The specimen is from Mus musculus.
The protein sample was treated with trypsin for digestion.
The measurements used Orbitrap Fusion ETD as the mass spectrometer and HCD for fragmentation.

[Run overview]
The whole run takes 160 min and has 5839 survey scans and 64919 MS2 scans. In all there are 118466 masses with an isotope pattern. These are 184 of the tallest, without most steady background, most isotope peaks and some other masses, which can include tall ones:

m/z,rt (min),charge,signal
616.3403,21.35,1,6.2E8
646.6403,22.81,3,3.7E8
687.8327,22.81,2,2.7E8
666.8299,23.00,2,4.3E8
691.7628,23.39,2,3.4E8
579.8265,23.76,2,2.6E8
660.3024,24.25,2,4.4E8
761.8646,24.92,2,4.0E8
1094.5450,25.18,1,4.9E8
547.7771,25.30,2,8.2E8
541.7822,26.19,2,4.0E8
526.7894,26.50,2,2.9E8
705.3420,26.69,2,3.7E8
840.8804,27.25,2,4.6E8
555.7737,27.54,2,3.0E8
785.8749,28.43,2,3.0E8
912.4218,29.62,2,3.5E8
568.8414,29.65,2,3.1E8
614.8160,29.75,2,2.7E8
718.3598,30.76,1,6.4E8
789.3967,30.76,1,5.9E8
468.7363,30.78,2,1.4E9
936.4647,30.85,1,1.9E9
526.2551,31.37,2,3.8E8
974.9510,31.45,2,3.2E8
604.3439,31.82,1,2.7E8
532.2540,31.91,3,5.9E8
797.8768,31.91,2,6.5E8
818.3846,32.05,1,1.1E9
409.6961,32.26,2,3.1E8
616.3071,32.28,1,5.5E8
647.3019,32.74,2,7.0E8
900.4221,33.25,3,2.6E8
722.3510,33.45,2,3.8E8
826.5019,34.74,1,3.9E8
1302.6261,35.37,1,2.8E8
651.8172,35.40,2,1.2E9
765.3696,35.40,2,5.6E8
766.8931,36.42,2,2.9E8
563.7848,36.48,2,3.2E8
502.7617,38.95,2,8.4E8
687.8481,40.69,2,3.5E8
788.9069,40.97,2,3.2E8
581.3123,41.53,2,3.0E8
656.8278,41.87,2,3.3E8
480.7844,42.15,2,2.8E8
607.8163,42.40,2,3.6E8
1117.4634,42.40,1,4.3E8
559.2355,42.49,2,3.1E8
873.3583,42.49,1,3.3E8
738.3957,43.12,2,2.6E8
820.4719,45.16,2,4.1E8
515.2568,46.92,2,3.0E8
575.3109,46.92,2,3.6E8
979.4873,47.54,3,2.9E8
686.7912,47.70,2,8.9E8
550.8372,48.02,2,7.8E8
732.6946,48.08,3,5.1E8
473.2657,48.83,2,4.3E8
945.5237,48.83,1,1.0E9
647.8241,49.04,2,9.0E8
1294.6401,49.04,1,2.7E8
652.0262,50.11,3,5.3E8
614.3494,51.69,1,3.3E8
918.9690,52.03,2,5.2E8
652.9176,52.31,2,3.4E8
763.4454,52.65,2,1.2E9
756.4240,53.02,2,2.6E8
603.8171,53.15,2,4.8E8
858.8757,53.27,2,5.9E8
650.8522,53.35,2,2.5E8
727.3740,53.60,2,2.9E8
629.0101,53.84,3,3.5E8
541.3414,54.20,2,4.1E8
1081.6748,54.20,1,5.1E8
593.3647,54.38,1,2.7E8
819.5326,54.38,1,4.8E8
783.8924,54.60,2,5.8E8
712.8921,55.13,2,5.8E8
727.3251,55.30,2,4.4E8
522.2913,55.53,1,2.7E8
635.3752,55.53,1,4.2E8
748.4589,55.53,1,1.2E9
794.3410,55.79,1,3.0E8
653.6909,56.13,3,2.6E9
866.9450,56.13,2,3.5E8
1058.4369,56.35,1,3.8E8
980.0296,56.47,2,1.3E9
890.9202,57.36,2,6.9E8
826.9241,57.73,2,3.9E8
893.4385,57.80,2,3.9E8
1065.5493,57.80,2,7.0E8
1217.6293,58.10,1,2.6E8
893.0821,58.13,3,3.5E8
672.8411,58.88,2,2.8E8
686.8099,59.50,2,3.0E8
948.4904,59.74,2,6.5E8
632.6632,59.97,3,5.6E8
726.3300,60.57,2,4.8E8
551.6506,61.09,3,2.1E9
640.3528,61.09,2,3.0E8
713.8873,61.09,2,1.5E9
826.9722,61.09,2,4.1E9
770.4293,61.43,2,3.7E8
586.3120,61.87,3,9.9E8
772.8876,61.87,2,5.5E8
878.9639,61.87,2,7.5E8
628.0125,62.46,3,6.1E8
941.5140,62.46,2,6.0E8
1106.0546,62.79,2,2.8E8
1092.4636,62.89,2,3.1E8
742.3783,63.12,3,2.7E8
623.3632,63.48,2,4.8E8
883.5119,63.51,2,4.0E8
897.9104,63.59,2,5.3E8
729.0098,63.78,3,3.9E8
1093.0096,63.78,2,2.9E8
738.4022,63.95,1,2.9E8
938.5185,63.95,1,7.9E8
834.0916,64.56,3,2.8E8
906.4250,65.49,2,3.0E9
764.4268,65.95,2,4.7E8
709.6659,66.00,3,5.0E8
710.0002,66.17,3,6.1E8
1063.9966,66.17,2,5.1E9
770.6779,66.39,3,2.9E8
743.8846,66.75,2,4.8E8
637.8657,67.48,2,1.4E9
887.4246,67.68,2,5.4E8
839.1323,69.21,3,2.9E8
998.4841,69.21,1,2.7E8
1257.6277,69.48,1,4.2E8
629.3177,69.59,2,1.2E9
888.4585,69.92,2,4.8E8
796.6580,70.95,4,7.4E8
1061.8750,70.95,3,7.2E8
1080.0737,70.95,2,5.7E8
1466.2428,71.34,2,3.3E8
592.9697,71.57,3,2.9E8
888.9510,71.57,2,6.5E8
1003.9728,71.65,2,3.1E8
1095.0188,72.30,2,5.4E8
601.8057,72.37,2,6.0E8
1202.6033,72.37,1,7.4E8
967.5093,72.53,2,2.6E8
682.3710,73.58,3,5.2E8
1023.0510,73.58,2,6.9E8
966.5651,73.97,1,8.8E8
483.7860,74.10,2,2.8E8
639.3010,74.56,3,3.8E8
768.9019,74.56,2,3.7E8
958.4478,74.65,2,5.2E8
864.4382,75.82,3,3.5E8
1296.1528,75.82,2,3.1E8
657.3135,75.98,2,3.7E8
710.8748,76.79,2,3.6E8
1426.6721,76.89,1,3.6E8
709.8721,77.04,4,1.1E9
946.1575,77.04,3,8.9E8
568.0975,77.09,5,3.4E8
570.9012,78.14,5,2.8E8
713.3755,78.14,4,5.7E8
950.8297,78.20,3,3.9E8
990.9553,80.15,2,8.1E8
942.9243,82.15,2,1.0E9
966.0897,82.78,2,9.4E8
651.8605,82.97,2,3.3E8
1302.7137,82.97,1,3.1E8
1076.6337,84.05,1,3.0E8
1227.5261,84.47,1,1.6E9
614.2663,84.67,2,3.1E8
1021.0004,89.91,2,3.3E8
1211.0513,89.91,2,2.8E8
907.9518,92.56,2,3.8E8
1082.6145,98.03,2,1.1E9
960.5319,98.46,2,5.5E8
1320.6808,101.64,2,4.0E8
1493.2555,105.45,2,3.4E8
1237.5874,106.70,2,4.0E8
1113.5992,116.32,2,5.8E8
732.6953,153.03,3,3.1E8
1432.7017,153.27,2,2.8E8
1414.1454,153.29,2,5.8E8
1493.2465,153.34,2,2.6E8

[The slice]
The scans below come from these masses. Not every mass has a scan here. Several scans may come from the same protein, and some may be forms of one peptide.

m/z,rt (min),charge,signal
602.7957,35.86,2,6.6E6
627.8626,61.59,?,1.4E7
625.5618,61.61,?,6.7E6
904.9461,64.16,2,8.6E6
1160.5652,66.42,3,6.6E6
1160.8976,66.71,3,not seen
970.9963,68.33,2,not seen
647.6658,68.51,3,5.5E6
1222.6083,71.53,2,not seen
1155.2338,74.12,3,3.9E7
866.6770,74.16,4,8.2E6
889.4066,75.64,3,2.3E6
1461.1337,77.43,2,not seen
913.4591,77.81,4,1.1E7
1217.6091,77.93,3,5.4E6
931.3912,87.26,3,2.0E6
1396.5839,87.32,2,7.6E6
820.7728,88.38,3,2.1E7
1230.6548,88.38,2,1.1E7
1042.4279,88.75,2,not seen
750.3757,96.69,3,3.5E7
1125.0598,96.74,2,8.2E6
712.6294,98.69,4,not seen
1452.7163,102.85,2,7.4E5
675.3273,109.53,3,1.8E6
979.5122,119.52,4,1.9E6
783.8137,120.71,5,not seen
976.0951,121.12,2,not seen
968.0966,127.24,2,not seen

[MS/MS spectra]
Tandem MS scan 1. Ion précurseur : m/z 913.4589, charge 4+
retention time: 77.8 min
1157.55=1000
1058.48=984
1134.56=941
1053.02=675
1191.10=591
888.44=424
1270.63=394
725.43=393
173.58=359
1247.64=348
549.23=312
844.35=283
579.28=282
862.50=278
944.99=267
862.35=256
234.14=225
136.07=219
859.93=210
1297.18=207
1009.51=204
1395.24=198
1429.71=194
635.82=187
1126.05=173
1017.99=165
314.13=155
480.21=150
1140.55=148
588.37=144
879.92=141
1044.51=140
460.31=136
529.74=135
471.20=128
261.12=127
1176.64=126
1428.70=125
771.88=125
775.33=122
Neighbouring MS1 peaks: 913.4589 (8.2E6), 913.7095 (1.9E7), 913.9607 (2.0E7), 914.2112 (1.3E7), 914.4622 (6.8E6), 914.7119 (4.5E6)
Fragment annotation: y2 +SK 234.14, y4 +LI 460.31, y5 +Q 588.37, y6 +H 725.43, y7 +H 862.50, y10 +SNI 1176.64, y14²⁺ 859.93, y15²⁺ +G 888.44, y16²⁺ +I 944.99, y17²⁺ +E 1009.51, y18²⁺ +S 1053.02, y19²⁺ +Y 1134.56, y20²⁺ +L 1191.10, y21²⁺ +I 1247.64, y22²⁺ +V 1297.18, y24²⁺ +PV 1395.24, b2 +YP 261.12, b5 +SSN 549.23, b7 +PE 775.33, b8 +S 862.35, b10 +PV 1058.48, b11 +V 1157.55, b12 +I 1270.63, y15-NH3²⁺ 879.92, y18-NH3²⁺ 1044.51, y19-NH3²⁺ 1126.05, b8-H2O 844.35, int(PES) 314.13, imm Y 136.07
Candidates: {"YPSSNPESPVVILYSEIGHEEFSNIHHQLISK": "about even, 60%", "PYSSNPESPVVILYSEIGHEEFSNIHHQLISK": "about even, 40%"}

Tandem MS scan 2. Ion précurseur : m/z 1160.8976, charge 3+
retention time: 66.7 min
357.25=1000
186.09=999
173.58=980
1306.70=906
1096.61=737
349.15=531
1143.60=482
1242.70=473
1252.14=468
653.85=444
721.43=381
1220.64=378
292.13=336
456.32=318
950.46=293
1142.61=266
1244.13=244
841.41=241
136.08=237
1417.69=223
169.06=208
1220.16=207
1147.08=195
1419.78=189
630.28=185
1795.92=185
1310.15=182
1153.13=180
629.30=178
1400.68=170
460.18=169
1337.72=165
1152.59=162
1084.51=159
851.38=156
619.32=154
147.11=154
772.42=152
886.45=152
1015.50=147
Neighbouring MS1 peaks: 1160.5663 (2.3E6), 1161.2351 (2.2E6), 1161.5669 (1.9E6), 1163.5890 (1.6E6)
Fragment annotation: y1 +K 147.11, y3 +PI 357.25, y4 +V 456.32, y6 +HQ 721.43, y11 1306.70, y11²⁺ 653.85, y12 +L 1419.78, y20²⁺ 1147.08, y23²⁺ +DPN 1310.15, y25²⁺ +SQ 1417.69, b2 +GQ 186.09, b3 +Y 349.15, y11-CH4SO 1242.70, b2-NH3 169.06, b4-NH3 460.18, b6-H2O 629.30, b6-NH3 630.28, int(QY) 292.13, imm Y 136.08
Candidates: {"GQYQGLSQDPNSLSN(deam)LDQDLPNNM(ox)IHQVPIK": "less likely, 30%", "GQYQGLSQDPNSLSNLDQDLPNNM(ox)IHQVPIK selected as M+1": "less likely, 25%", "GQYQGLSQDPNSLSN(deam)LDQDLP(ox)NNMIHQVPIK": "less likely, 15%", "GQYQGLSQDPNSLSNLDQ(deam)DLPNNM(ox)IHQVPIK": "less likely, 5%"}

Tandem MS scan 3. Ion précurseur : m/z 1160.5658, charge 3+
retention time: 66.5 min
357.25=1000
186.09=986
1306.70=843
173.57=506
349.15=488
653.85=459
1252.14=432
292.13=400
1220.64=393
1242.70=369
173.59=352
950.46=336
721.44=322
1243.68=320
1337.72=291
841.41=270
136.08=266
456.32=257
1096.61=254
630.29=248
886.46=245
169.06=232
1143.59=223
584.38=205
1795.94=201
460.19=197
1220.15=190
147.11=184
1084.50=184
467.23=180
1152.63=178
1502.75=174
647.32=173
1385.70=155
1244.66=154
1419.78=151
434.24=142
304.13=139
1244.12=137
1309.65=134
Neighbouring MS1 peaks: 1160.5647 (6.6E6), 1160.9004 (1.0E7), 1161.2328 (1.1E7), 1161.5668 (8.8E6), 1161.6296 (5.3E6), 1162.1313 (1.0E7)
Fragment annotation: y1 +K 147.11, y3 +PI 357.25, y4 +V 456.32, y5 +Q 584.38, y6 +H 721.44, y11 1306.70, y11²⁺ 653.85, y12 +L 1419.78, y22²⁺ 1252.14, y23²⁺ +D 1309.65, b2 +GQ 186.09, b3 +Y 349.15, b6 +QGL 647.32, y11-CH4SO 1242.70, y22-CH4SO²⁺ 1220.15, b2-NH3 169.06, b4-NH3 460.19, b6-NH3 630.29, int(QY) 292.13, imm Y 136.08, y22-CH4SO²⁺ 13C 1220.64
Candidates: {"GQYQGLSQDPNSLSNLDQDLPNNM(ox)IHQVPIK": "highly likely, 90%"}

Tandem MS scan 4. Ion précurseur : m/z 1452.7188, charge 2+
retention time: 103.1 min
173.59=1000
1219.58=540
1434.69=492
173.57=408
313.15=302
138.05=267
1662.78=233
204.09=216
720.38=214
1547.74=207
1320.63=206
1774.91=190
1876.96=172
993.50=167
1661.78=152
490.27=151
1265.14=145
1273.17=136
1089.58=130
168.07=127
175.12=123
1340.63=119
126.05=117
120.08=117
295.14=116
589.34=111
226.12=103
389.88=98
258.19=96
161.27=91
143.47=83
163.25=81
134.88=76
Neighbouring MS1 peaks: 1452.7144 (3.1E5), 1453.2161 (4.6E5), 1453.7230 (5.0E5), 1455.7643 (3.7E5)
Fragment annotation: y1 +R 175.12, y4 +ESV 490.27, y5 +V 589.34, y6 +M 720.38, y8 +SW 993.50, y10 +PE 1219.58, y11 +T 1320.63, y12 +N 1434.69, y13 +L 1547.74, y14 +N 1661.78, y15 +L 1774.91, y22²⁺ 1273.17, b12-NH3 1340.63, int(PQ) 226.12, int(PQS-H2O) 295.14, int(PQS) 313.15, imm F 120.08, y14 13C 1662.78
Candidates: {"LDMPQSPLFTLNLNTPESWMVESVR": "highly likely, 90%"}

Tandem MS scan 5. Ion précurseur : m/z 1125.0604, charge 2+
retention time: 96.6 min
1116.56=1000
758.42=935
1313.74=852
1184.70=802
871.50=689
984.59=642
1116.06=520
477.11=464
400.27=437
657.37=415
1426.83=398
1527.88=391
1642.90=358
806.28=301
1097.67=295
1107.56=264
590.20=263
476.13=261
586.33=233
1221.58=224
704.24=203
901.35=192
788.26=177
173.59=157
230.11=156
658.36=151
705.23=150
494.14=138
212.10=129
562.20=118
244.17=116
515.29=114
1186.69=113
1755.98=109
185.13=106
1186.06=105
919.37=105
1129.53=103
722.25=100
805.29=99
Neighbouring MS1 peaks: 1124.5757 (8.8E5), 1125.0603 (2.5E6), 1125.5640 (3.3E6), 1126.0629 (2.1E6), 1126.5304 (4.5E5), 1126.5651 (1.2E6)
Fragment annotation: y2 +PK 244.17, y3 +R 400.27, y4 +D 515.29, y5 +A 586.33, y6 +A 657.37, y7 +T 758.42, y8 +L 871.50, y9 +L 984.59, y10 +L 1097.67, y11 +S 1184.70, y12 +E 1313.74, y13 +L 1426.83, y14 +T 1527.88, y15 +D 1642.90, y16 +L 1755.98, b2 +QT 230.11, b4 +C(mmts)D 494.14, b6 +LD 722.25, b2-H2O 212.10, b4-H2O 476.13, b4-NH3 477.11, b5-NH3 590.20, b6-H2O 704.24, b7-H2O 805.29, b7-NH3 806.28, b8-NH3 919.37, parent-H2O²⁺ 1116.06, parent-NH3²⁺ 1116.56
Candidates: {"QTC(mmts)DLDTLESLLLTAADRPK": "almost certain, 99%"}

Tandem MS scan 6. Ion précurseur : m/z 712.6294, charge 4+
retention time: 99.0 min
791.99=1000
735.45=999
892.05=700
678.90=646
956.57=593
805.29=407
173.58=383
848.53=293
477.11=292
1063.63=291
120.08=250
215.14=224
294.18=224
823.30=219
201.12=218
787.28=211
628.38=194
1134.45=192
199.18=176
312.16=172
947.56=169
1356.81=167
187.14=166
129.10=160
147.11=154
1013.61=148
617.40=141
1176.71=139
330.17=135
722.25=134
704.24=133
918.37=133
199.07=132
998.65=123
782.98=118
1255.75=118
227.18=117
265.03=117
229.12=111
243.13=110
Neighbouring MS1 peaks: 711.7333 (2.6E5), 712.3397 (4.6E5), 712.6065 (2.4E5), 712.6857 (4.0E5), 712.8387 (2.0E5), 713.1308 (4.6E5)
Relative to scan 5, this peptide measures about 598.38 Da heavier. Recurring here: scan 5's b6. Moved by the same mass: that scan's y3 to 998.65 (y8 here), y6 to 1255.75 (y11 here), y7 to 1356.81 (y12 here).
Fragment annotation: y1 +K 147.11, y2 +F 294.18, y5 +PLL 617.40, y8 +RPK 998.65, y11 +AAD 1255.75, y11²⁺ 628.38, y12 +T 1356.81, y12²⁺ 678.90, y13²⁺ +L 735.45, y14²⁺ +L 791.99, y15²⁺ +L 848.53, y16²⁺ +S 892.05, y17²⁺ +E 956.57, y19²⁺ +TL 1063.63, b6 722.25, b7 +T 823.30, y1-H2O 129.10, y14-H2O²⁺ 782.98, y17-H2O²⁺ 947.56, b4-NH3 477.11, b6-H2O 704.24, b7-H2O 805.29, b8-H2O 918.37, b10-H2O 1134.45, int(TL-CO) 187.14, int(LL-CO) 199.18, int(SL) 201.12, int(TL) 215.14, int(LL) 227.18, int(DL) 229.12, int(LE) 243.13, int(C(mmts)D) 265.03, int(LDT-H2O) 312.16, int(LDT) 330.17, imm F 120.08
Candidates: {"QTC(mmts)DLDTLESLLLTAADRPKPLLFK": "almost certain, 99%"}

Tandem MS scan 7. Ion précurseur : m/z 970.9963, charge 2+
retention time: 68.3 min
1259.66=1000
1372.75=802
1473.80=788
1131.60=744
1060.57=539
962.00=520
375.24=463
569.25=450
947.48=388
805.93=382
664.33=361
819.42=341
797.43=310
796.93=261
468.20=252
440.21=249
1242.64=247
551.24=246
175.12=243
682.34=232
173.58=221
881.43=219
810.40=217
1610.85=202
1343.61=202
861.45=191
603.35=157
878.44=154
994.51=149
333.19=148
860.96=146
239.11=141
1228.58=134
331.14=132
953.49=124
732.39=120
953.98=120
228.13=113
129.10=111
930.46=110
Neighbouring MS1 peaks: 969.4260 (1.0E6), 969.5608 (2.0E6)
Fragment annotation: y1 +R 175.12, y3 +SL 375.24, y5 +LD 603.35, y6 +E 732.39, y7 +S 819.42, y8 +Q 947.48, y9 +L 1060.57, y10 +A 1131.60, y11 +Q 1259.66, y12 +I 1372.75, y13 +T 1473.80, y14 +H 1610.85, y14²⁺ 805.93, b3 +MAQ 331.14, b4 +H 468.20, b5 +T 569.25, b6 +I 682.34, b7 +Q 810.40, b8 +A 881.43, b9 +L 994.51, y8-NH3 930.46, y11-NH3 1242.64, y14-H2O²⁺ 796.93, y15-H2O²⁺ 860.96, y15-NH3²⁺ 861.45, b5-H2O 551.24, b6-H2O 664.33, a4 440.21, parent-H2O²⁺ 962.00, int(HT) 239.11, y14-H2O²⁺ 13C 797.43
Candidates: {"MAQHTIQALQSELDSLR": "almost certain, 99%"}

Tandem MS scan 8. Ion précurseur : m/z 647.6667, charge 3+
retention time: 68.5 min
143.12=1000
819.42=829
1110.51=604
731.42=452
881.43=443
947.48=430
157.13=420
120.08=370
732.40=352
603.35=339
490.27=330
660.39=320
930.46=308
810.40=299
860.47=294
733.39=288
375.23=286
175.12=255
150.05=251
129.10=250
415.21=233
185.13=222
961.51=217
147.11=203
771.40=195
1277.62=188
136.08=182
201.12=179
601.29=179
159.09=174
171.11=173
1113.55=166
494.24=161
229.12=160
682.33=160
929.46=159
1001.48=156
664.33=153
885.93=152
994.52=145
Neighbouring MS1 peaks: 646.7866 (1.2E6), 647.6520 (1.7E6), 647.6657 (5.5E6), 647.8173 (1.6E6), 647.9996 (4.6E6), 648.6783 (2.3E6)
The same neutral mass as scan 7, in a different charge state and at about the same time. Recurring here: scan 7's b8, b9, y1, y3, y5, y6, y7 and y8.
Fragment annotation: y1 +R 175.12, y3 +SL 375.23, y4 +D 490.27, y5 +L 603.35, y6 +E 732.40, y7 +S 819.42, y8 +Q 947.48, b6 682.33, b7 +Q 810.40, b8 +A 881.43, b9 +L 994.52, y8-H2O 929.46, y8-NH3 930.46, b6-H2O 664.33
Candidates: {"MAQHTIQALQSELDSLR": "almost certain, 99%"}

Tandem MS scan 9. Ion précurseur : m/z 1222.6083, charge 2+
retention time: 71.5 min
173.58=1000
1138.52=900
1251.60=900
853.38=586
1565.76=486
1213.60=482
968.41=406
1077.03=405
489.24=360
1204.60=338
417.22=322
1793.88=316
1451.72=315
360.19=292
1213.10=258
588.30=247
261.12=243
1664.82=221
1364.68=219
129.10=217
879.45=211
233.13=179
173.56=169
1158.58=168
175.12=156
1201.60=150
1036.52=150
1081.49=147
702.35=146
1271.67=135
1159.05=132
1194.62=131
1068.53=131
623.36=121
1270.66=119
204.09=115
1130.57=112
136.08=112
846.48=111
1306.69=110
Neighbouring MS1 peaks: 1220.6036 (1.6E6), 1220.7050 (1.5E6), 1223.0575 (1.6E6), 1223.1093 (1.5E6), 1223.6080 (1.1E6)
Fragment annotation: y1 +R 175.12, y3 +QN 417.22, y7 853.38, y8 +D 968.41, y9 +I 1081.49, y10 +G 1138.52, y11 +L 1251.60, y12 +I 1364.68, y13 +S 1451.72, y14 +N 1565.76, y15 +V 1664.82, y16 +E 1793.88, y19²⁺ +PYV 1077.03, y20²⁺ +Y 1158.58, b7 879.45, b11 1306.69, y19-NH3²⁺ 1068.53, b10-H2O²⁺ 588.30, parent-H2O²⁺ 1213.60, int(YP-CO) 233.13, int(YP) 261.12, int(PYV) 360.19, int(PYVE) 489.24, int(PYVEVN) 702.35, imm Y 136.08
Candidates: {"KYPYVEVNSILGIDSAYDQNR": "almost certain, 99%"}

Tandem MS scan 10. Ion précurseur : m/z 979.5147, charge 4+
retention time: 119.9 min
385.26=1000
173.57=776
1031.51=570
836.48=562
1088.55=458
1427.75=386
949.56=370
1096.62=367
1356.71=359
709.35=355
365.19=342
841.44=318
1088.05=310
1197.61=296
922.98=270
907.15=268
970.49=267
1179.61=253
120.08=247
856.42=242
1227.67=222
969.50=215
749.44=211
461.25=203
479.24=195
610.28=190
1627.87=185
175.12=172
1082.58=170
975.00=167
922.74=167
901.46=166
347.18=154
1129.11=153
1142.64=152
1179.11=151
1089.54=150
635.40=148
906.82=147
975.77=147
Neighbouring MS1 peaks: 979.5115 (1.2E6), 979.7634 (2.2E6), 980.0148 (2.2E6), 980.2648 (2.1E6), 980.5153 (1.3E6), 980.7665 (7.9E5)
Fragment annotation: y1 +R 175.12, y3 +PL 385.26, y5 +HI 635.40, y6 +N 749.44, y7 +S 836.48, y8 +L 949.56, y9 +F 1096.62, y10 +M 1227.67, y11 +E 1356.71, y12 +A 1427.75, y14 +SI 1627.87, y22³⁺ 841.44, y24³⁺ +PV 906.82, y32⁴⁺ 922.74, b3 +NLH 365.19, b4 +N 479.24, b5 +M 610.28, b6 +V 709.35, b7 +F 856.42, b8 +I 969.50, b9 +I 1082.58, b10 +D 1197.61, b18²⁺ 1031.51, b19²⁺ +L 1088.05, b3-H2O 347.18, b10-H2O 1179.61, b21-H2O²⁺ 1179.11, imm F 120.08, y24³⁺ 13C 907.15, b19²⁺ 13C 1088.55
Candidates: {"NLHNMVFIIDPVHETTAELISIAEMFLSNHIPLR": "almost certain, 99%"}

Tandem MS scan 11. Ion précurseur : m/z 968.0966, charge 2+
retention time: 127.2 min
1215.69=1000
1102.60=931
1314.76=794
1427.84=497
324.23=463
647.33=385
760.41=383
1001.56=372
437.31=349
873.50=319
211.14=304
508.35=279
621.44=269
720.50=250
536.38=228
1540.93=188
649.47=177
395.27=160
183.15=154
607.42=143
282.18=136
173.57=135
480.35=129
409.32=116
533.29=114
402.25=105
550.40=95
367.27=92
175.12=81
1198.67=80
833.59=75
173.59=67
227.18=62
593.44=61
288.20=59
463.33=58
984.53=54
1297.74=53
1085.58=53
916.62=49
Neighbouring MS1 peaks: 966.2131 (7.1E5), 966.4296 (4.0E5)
Fragment annotation: y1 +R 175.12, y2 +L 288.20, y3 +N 402.25, y4 +M 533.29, y5 +N 647.33, y6 +I 760.41, y7 +L 873.50, y8 +Q 1001.56, y9 +T 1102.60, y10 +L 1215.69, y11 +V 1314.76, y12 +L 1427.84, y13 +L 1540.93, b3 +LAP 282.18, b4 +L 395.27, b5 +L 508.35, b6 +L 621.44, b7 +V 720.50, b8 +L 833.59, y8-NH3 984.53, y9-NH3 1085.58, y10-NH3 1198.67, y11-NH3 1297.74, b9-H2O 916.62, a4 367.27, a5 480.35, a6 593.44, int(PL-CO) 183.15, int(PL) 211.14, int(LL) 227.18, int(PLL) 324.23, int(PLLL) 437.31, int(PLLLV) 536.38, int(PLLLVL) 649.47
Candidates: {"LAPLLLVLTQLINMNLR": "almost certain, 99%"}

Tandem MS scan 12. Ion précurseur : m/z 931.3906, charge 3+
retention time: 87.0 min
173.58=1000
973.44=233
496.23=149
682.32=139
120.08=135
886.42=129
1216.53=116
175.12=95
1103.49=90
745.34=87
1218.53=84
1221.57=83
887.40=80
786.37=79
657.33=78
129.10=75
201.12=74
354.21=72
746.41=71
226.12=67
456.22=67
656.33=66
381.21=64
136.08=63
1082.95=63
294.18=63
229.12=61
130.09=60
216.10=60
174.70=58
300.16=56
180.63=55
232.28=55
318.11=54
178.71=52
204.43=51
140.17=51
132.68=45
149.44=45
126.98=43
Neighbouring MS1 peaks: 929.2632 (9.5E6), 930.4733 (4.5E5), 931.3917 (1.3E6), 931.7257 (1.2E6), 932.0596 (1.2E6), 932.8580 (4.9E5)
Fragment annotation: y2 +FK 294.18, y3 +S 381.21, y4 +D 496.23, y5 +W 682.32, y7 +GF 886.42, y10 +NES 1216.53, b3 +ADM 318.11, b9 973.44, y1-H2O 129.10, y1-NH3 130.09, imm F 120.08
Candidates: {"ADMANEDLLSDGTNENESGFWDSFK": "highly likely, 90%"}

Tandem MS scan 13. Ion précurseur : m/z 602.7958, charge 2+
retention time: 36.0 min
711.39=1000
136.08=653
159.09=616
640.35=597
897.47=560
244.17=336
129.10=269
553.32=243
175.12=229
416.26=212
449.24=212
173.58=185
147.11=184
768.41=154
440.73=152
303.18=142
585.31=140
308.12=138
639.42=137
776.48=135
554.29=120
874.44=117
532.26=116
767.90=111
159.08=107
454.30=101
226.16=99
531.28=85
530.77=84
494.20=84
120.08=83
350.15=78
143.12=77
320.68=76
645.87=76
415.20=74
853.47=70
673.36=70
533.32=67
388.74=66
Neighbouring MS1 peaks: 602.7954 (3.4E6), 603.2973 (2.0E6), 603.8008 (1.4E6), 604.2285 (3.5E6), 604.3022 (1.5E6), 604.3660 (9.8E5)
Fragment annotation: y1 +R 175.12, y3 +AG 303.18, y4 +L 416.26, y5 +H 553.32, y6 +S 640.35, y6²⁺ 320.68, y7 +A 711.39, y8 +W 897.47, y8²⁺ 449.24, y9²⁺ +Y 530.77, b3 +SGY 308.12, b4 +W 494.20, y8-NH3²⁺ 440.73, int(AS) 159.08, int(YW) 350.15, imm Y 136.08, imm W 159.09
Candidates: {"SGYWASHLAGR": "almost certain, 99%"}

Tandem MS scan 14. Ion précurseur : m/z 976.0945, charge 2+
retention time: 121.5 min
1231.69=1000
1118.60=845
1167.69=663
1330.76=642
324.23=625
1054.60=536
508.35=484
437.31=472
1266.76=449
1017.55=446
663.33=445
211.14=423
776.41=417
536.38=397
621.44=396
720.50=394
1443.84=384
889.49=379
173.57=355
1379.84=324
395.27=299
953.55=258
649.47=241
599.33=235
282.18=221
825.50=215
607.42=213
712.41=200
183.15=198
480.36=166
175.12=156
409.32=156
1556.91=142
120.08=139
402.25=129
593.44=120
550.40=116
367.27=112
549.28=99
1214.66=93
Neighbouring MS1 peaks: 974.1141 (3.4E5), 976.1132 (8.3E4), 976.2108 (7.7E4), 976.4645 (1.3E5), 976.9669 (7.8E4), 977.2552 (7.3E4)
Relative to scan 11, the neutral mass is about 16.00 Da heavier. Shared peaks include scan 11's b3, b4, b5, b6, b7, y1 and y3. Moved by the same mass: scan 11's y4 to 549.28, y5 to 663.33, y6 to 776.41, y7 to 889.49, y8 to 1017.55.
Fragment annotation: y1 +R 175.12, y3 +NL 402.25, y4 +M(ox) 549.28, y5 +N 663.33, y6 +I 776.41, y7 +L 889.49, y8 +Q 1017.55, y9 +T 1118.60, y10 +L 1231.69, y11 +V 1330.76, y12 +L 1443.84, y13 +L 1556.91, b3 +LAP 282.18, b4 +L 395.27, b5 +L 508.35, b6 +L 621.44, b7 +V 720.50, y5-CH4SO 599.33, y6-CH4SO 712.41, y7-CH4SO 825.50, y8-CH4SO 953.55, y9-CH4SO 1054.60, y10-CH4SO 1167.69, y10-NH3 1214.66, y11-CH4SO 1266.76, y12-CH4SO 1379.84, a4 367.27, a5 480.36, a6 593.44, int(PL-CO) 183.15, int(PL) 211.14, int(PLL) 324.23, int(PLLL) 437.31, int(PLLLV) 536.38, int(PLLLVL) 649.47
Candidates: {"LAPLLLVLTQLINM(ox)NLR": "almost certain, 99%"}

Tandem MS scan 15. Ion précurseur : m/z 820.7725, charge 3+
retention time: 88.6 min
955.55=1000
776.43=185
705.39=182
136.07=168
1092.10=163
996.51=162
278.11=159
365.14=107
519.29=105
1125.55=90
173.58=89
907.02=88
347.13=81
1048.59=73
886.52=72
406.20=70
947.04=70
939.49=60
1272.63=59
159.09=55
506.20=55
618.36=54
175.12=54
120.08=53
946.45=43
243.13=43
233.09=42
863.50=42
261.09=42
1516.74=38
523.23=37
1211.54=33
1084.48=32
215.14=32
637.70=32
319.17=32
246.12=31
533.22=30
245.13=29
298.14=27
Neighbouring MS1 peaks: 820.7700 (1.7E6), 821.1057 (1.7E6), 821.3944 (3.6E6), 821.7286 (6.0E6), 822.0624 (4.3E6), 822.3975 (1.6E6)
Fragment annotation: y1 +R 175.12, y8 886.52, y15²⁺ 863.50, y16²⁺ +S 907.02, y17²⁺ +P 955.55, y18²⁺ +W 1048.59, y19²⁺ +S 1092.10, b2 +YN 278.11, b3 +S 365.14, y17-NH3²⁺ 947.04, b2-NH3 261.09, b3-H2O 347.13, b4-H2O 533.22, int(EL-CO) 215.14, int(EL) 243.13, int(FP) 245.13, imm F 120.08, imm Y 136.07, imm W 159.09
Candidates: {"YNSWPSSLQELLRPTFPGVIR": "highly likely, 90%"}

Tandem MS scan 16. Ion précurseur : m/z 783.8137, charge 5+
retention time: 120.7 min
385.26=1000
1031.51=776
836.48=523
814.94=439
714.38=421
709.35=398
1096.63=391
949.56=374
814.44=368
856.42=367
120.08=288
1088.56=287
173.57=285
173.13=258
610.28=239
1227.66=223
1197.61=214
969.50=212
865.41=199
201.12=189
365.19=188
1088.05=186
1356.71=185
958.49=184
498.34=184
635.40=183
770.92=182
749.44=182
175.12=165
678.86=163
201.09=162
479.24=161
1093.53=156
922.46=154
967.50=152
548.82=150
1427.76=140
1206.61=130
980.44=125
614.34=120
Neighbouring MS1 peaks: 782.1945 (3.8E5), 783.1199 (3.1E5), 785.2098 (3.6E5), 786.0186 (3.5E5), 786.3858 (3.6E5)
Same neutral mass as scan 10, in a different charge state. Recurring here: scan 10's y5, y6, y7, y8, y9, y10, y11 and y12.
Fragment annotation: y1 +R 175.12, y3 +PL 385.26, y4 +I 498.34, y5 +H 635.40, y6 +N 749.44, y7 +S 836.48, y8 +L 949.56, y9 +F 1096.63, y9²⁺ 548.82, y10 +M 1227.66, y10²⁺ 614.34, y11 +E 1356.71, y11²⁺ 678.86, y12 +A 1427.76, y12²⁺ 714.38, y13²⁺ +I 770.92, y14²⁺ +S 814.44, b3 +NLH 365.19, b4 +N 479.24, b5 +M 610.28, b6 +V 709.35, b7 +F 856.42, b8 +I 969.50, b10 +ID 1197.61, b18²⁺ 1031.51, b19²⁺ +L 1088.05, b16-H2O²⁺ 922.46, int(IS-CO) 173.13, int(AE) 201.09, int(IS) 201.12, imm F 120.08, y14²⁺ 13C 814.94, b19²⁺ 13C 1088.56
Candidates: {"NLHNMVFIIDPVHETTAELISIAEMFLSNHIPLR": "almost certain, 99%"}

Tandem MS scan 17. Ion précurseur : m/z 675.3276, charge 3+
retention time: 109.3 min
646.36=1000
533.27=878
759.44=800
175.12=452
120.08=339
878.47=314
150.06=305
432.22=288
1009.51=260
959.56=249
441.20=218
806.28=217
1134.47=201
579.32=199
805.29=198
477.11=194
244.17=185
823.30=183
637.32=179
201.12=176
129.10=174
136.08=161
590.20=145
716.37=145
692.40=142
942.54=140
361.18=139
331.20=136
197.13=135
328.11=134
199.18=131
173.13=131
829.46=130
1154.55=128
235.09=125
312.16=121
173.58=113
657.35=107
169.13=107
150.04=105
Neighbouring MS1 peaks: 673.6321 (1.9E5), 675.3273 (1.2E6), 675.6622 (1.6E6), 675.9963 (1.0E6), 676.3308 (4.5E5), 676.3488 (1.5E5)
Against scan 5, this peptide measures about 225.15 Da lighter. Moved by the same mass: that scan's y3 to 175.12 (y1 here), y5 to 361.18 (y3 here), y6 to 432.22 (y4 here), y7 to 533.27 (y5 here), y8 to 646.36 (y6 here).
Fragment annotation: y1 +R 175.12, y3 +AD 361.18, y4 +A 432.22, y5 +T 533.27, y6 +L 646.36, y7 +L 759.44, y9 +SL 959.56, b7 823.30, y9-NH3 942.54, b4-NH3 477.11, b5-NH3 590.20, b7-H2O 805.29, int(SL-CO) 173.13, int(SL) 201.12
Candidates: {"QTC(mmts)DLDTLESLLLTAADR": "highly likely, 90%"}

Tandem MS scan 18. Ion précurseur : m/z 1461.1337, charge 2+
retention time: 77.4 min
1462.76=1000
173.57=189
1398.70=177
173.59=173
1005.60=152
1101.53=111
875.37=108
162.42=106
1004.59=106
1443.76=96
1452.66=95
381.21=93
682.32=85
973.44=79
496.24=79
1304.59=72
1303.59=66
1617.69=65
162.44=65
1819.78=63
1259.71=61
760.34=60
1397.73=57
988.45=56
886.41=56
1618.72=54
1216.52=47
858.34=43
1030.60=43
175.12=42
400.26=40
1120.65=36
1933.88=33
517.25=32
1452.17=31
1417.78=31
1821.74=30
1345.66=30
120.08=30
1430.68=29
Fragment annotation: y3 +SFK 381.21, y4 +D 496.24, y5 +W 682.32, y7 +GF 886.41, y8 +S 973.44, y10 +NE 1216.52, y14 1617.69, b5 517.25, b7 +NE 760.34, b8 +D 875.37, b9 +L 988.45, b10 +L 1101.53, b12 +SD 1303.59, b8-NH3 858.34, imm F 120.08, b12 13C 1304.59
Candidates: {"KADMANEDLLSDGTNENESGFWDSFK selected as M+1": "highly likely, 90%"}

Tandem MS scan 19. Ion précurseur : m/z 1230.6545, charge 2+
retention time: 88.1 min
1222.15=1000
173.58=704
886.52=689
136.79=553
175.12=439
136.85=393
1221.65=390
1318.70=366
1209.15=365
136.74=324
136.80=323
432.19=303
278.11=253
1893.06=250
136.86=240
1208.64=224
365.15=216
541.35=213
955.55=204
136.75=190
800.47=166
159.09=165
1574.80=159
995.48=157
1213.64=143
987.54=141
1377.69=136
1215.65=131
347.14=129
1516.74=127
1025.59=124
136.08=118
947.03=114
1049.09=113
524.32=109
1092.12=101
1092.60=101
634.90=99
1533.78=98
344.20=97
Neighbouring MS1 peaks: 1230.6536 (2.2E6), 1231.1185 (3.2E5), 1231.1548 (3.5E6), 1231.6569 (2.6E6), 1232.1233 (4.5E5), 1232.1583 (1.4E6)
The same neutral mass as scan 15, at another charge. Recurring here: scan 15's b2, b3, y1, y8, y17²⁺ and y19²⁺.
Fragment annotation: y1 +R 175.12, y5 541.35, y8 +PTF 886.52, y11²⁺ +LLR 634.90, y17²⁺ 955.55, y19²⁺ +SW 1092.12, b2 +YN 278.11, b3 +S 365.15, b13 1574.80, y5-NH3 524.32, y9-NH3 1025.59, y17-NH3 1893.06, y17-NH3²⁺ 947.03, b3-H2O 347.14, parent-H2O²⁺ 1221.65, parent-NH3²⁺ 1222.15, imm Y 136.08, imm W 159.09
Candidates: {"YNSWPSSLQELLRPTFPGVIR": "highly likely, 90%"}

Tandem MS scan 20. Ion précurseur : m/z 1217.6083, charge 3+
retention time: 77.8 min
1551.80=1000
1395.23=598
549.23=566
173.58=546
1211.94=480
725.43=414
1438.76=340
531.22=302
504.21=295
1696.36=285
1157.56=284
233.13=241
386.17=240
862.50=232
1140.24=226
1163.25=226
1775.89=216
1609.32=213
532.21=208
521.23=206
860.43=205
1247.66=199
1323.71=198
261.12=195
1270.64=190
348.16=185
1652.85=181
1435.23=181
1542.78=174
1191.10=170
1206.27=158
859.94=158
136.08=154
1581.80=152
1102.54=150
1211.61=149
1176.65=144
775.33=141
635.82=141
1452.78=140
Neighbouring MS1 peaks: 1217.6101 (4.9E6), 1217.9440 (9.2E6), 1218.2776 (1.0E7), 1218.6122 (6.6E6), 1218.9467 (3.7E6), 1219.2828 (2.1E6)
Fragment annotation: y6 725.43, y7 +H 862.50, y10 +SNI 1176.65, y11 +F 1323.71, y12 +E 1452.78, y13 +E 1581.80, y14²⁺ +H 859.94, y15 +G 1775.89, y20²⁺ 1191.10, y21²⁺ +I 1247.66, y24²⁺ +PVV 1395.23, y25²⁺ +S 1438.76, y27²⁺ +PE 1551.80, y31³⁺ 1163.25, b2 +YP 261.12, b3 +S 348.16, b5 +SN 549.23, b7 +PE 775.33, b11 1157.56, b12 +I 1270.64, y27-H2O²⁺ 1542.78, b5-H2O 531.22, b5-NH3 532.21, a2 233.13, a5 521.23, parent-H2O³⁺ 1211.61, parent-NH3³⁺ 1211.94, int(PSSN) 386.17, imm Y 136.08
Candidates: {"YPSSNPESPVVILYSEIGHEEFSNIHHQLISK": "highly likely, 90%"}

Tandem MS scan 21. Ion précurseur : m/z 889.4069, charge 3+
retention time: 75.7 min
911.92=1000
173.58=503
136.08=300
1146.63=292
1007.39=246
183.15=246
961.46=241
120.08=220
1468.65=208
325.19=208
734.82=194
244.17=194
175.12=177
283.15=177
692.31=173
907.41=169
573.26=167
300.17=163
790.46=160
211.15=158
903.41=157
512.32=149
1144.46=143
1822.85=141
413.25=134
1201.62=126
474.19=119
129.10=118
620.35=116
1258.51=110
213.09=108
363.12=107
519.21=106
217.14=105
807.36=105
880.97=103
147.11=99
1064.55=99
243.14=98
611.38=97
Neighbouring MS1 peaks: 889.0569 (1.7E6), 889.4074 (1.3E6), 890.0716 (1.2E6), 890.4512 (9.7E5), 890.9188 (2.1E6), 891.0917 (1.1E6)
Fragment annotation: y1 +R 175.12, y9 1007.39, y13²⁺ 734.82, y17²⁺ 911.92, int(PLN) 325.19, int(NC(mmts)V) 363.12, imm Y 136.08
Candidates: {"ATPLNC(mmts)VVPLGSPLNHGC(mmts)GTMYSSR": "about even, 60%"}

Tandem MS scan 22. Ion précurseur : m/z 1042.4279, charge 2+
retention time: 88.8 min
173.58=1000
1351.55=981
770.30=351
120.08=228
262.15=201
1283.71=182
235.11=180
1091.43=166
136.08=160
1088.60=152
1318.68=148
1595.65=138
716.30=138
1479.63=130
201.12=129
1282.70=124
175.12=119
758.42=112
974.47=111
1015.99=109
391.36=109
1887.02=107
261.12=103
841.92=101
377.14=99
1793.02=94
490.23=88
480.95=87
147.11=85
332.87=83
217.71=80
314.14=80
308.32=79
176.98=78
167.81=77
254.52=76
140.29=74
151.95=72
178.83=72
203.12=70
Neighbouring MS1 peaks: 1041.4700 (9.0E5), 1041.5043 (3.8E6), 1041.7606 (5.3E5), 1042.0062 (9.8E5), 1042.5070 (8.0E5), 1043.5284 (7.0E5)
Fragment annotation: y1 +R 175.12, y2 +S 262.15, y6 770.30, y9 +GYT 1091.43, y11 +PY 1351.55, b3 +DFN 377.14, b4 +L 490.23, b7-NH3 716.30, a2 235.11, int(PY) 261.12, imm F 120.08, imm Y 136.08
Candidates: {"DFNLDGAPYGYTPFC(mmts)DSR": "highly likely, 90%"}

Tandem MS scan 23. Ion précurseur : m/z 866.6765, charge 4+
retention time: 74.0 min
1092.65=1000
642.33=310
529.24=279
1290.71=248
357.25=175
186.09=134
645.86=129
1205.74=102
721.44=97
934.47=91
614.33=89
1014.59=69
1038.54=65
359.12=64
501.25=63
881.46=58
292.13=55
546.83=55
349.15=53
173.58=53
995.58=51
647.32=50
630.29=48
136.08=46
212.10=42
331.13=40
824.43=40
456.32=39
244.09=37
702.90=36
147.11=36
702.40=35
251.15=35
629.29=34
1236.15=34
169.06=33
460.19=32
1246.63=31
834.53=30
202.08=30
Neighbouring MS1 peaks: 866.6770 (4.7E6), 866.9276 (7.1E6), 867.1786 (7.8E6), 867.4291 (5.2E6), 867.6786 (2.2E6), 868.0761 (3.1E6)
Compared with scan 3, this peptide measures about 16.00 Da lighter. Recurring here: that scan's b2, b3, b6, y1, y3, y4 and y6. Shifted by that mass, divided by the ion's charge: scan 3's y11 to 1290.71, y11²⁺ to 645.86.
Fragment annotation: y1 +K 147.11, y3 +PI 357.25, y4 +V 456.32, y6 +HQ 721.44, y7 +I 834.53, y11 1290.71, y11²⁺ 645.86, y12²⁺ +L 702.40, y15²⁺ +DQD 881.46, y18²⁺ +SNL 1038.54, b2 +GQ 186.09, b3 +Y 349.15, b6 +QGL 647.32, b2-NH3 169.06, b4-NH3 460.19, b6-NH3 630.29, int(SQD) 331.13, int(DQD) 359.12, imm Y 136.08, y12²⁺ 13C 702.90
Candidates: {"GQYQGLSQDPNSLSNLDQDLPNNMIHQVPIK": "highly likely, 90%"}

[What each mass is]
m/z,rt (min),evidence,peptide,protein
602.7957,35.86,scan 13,SGYWASHLAGR,Uggt1
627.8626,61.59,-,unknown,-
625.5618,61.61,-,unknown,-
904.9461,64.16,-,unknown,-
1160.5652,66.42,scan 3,GQYQGLSQDPNSLSNLDQDLPNNM(ox)IHQVPIK,Uggt1
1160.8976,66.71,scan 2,GQYQGLSQDPNSLSN(deam)LDQDLPNNM(ox)IHQVPIK (only a guess),"Uggt1, if the peptide is right"
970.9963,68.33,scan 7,MAQHTIQALQSELDSLR,Cux1
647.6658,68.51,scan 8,MAQHTIQALQSELDSLR,Cux1
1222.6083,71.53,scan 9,KYPYVEVNSILGIDSAYDQNR,Uggt1
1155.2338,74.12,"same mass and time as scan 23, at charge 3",GQYQGLSQDPNSLSNLDQDLPNNMIHQVPIK,Uggt1
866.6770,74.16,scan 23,GQYQGLSQDPNSLSNLDQDLPNNMIHQVPIK,Uggt1
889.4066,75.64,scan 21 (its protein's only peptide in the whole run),ATPLNC(mmts)VVPLGSPLNHGC(mmts)GTMYSSR (uncertain),"Krtap7-1 (or a close relative), a contaminant, if the peptide is right (rests on one peptide)"
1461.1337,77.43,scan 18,KADMANEDLLSDGTNENESGFWDSFK selected as M+1,Uggt1
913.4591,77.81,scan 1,YPSSNPESPVVILYSEIGHEEFSNIHHQLISK (uncertain),"Uggt1, if the peptide is right"
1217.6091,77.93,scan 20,YPSSNPESPVVILYSEIGHEEFSNIHHQLISK,Uggt1
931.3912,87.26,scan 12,ADMANEDLLSDGTNENESGFWDSFK,Uggt1
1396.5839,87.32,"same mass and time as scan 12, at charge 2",ADMANEDLLSDGTNENESGFWDSFK,Uggt1
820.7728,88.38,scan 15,YNSWPSSLQELLRPTFPGVIR,Uggt1
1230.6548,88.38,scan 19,YNSWPSSLQELLRPTFPGVIR,Uggt1
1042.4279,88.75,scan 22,DFNLDGAPYGYTPFC(mmts)DSR,Uggt1
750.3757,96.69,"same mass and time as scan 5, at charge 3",QTC(mmts)DLDTLESLLLTAADRPK,Uggt1
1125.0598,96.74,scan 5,QTC(mmts)DLDTLESLLLTAADRPK,Uggt1
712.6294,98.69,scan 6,QTC(mmts)DLDTLESLLLTAADRPKPLLFK,Uggt1
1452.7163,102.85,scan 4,LDMPQSPLFTLNLNTPESWMVESVR,Uggt1
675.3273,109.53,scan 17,QTC(mmts)DLDTLESLLLTAADR,Uggt1
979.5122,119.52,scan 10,NLHNMVFIIDPVHETTAELISIAEMFLSNHIPLR,Uggt1
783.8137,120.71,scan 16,NLHNMVFIIDPVHETTAELISIAEMFLSNHIPLR,Uggt1
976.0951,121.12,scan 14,LAPLLLVLTQLINM(ox)NLR,Uggt1
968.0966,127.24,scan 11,LAPLLLVLTQLINMNLR,Uggt1

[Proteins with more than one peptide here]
- Scans 3, 4, 5, 6, 9, 10, 11, 12, 13, 14, 15, 16, 17, 18, 19, 20, 22 and 23: 14 peptides of UDP-glucose:glycoprotein glucosyltransferase 1 (Uggt1, Q6P5E4). These scans cover residues 157-181, 186-217, 470-490, 495-528, 596-616, 1003-1019, 1062-1086, 1212-1237, 1372-1389, 1400-1410 and 1436-1466 of its 1551 residues. Scans 1 and 2 may belong here too.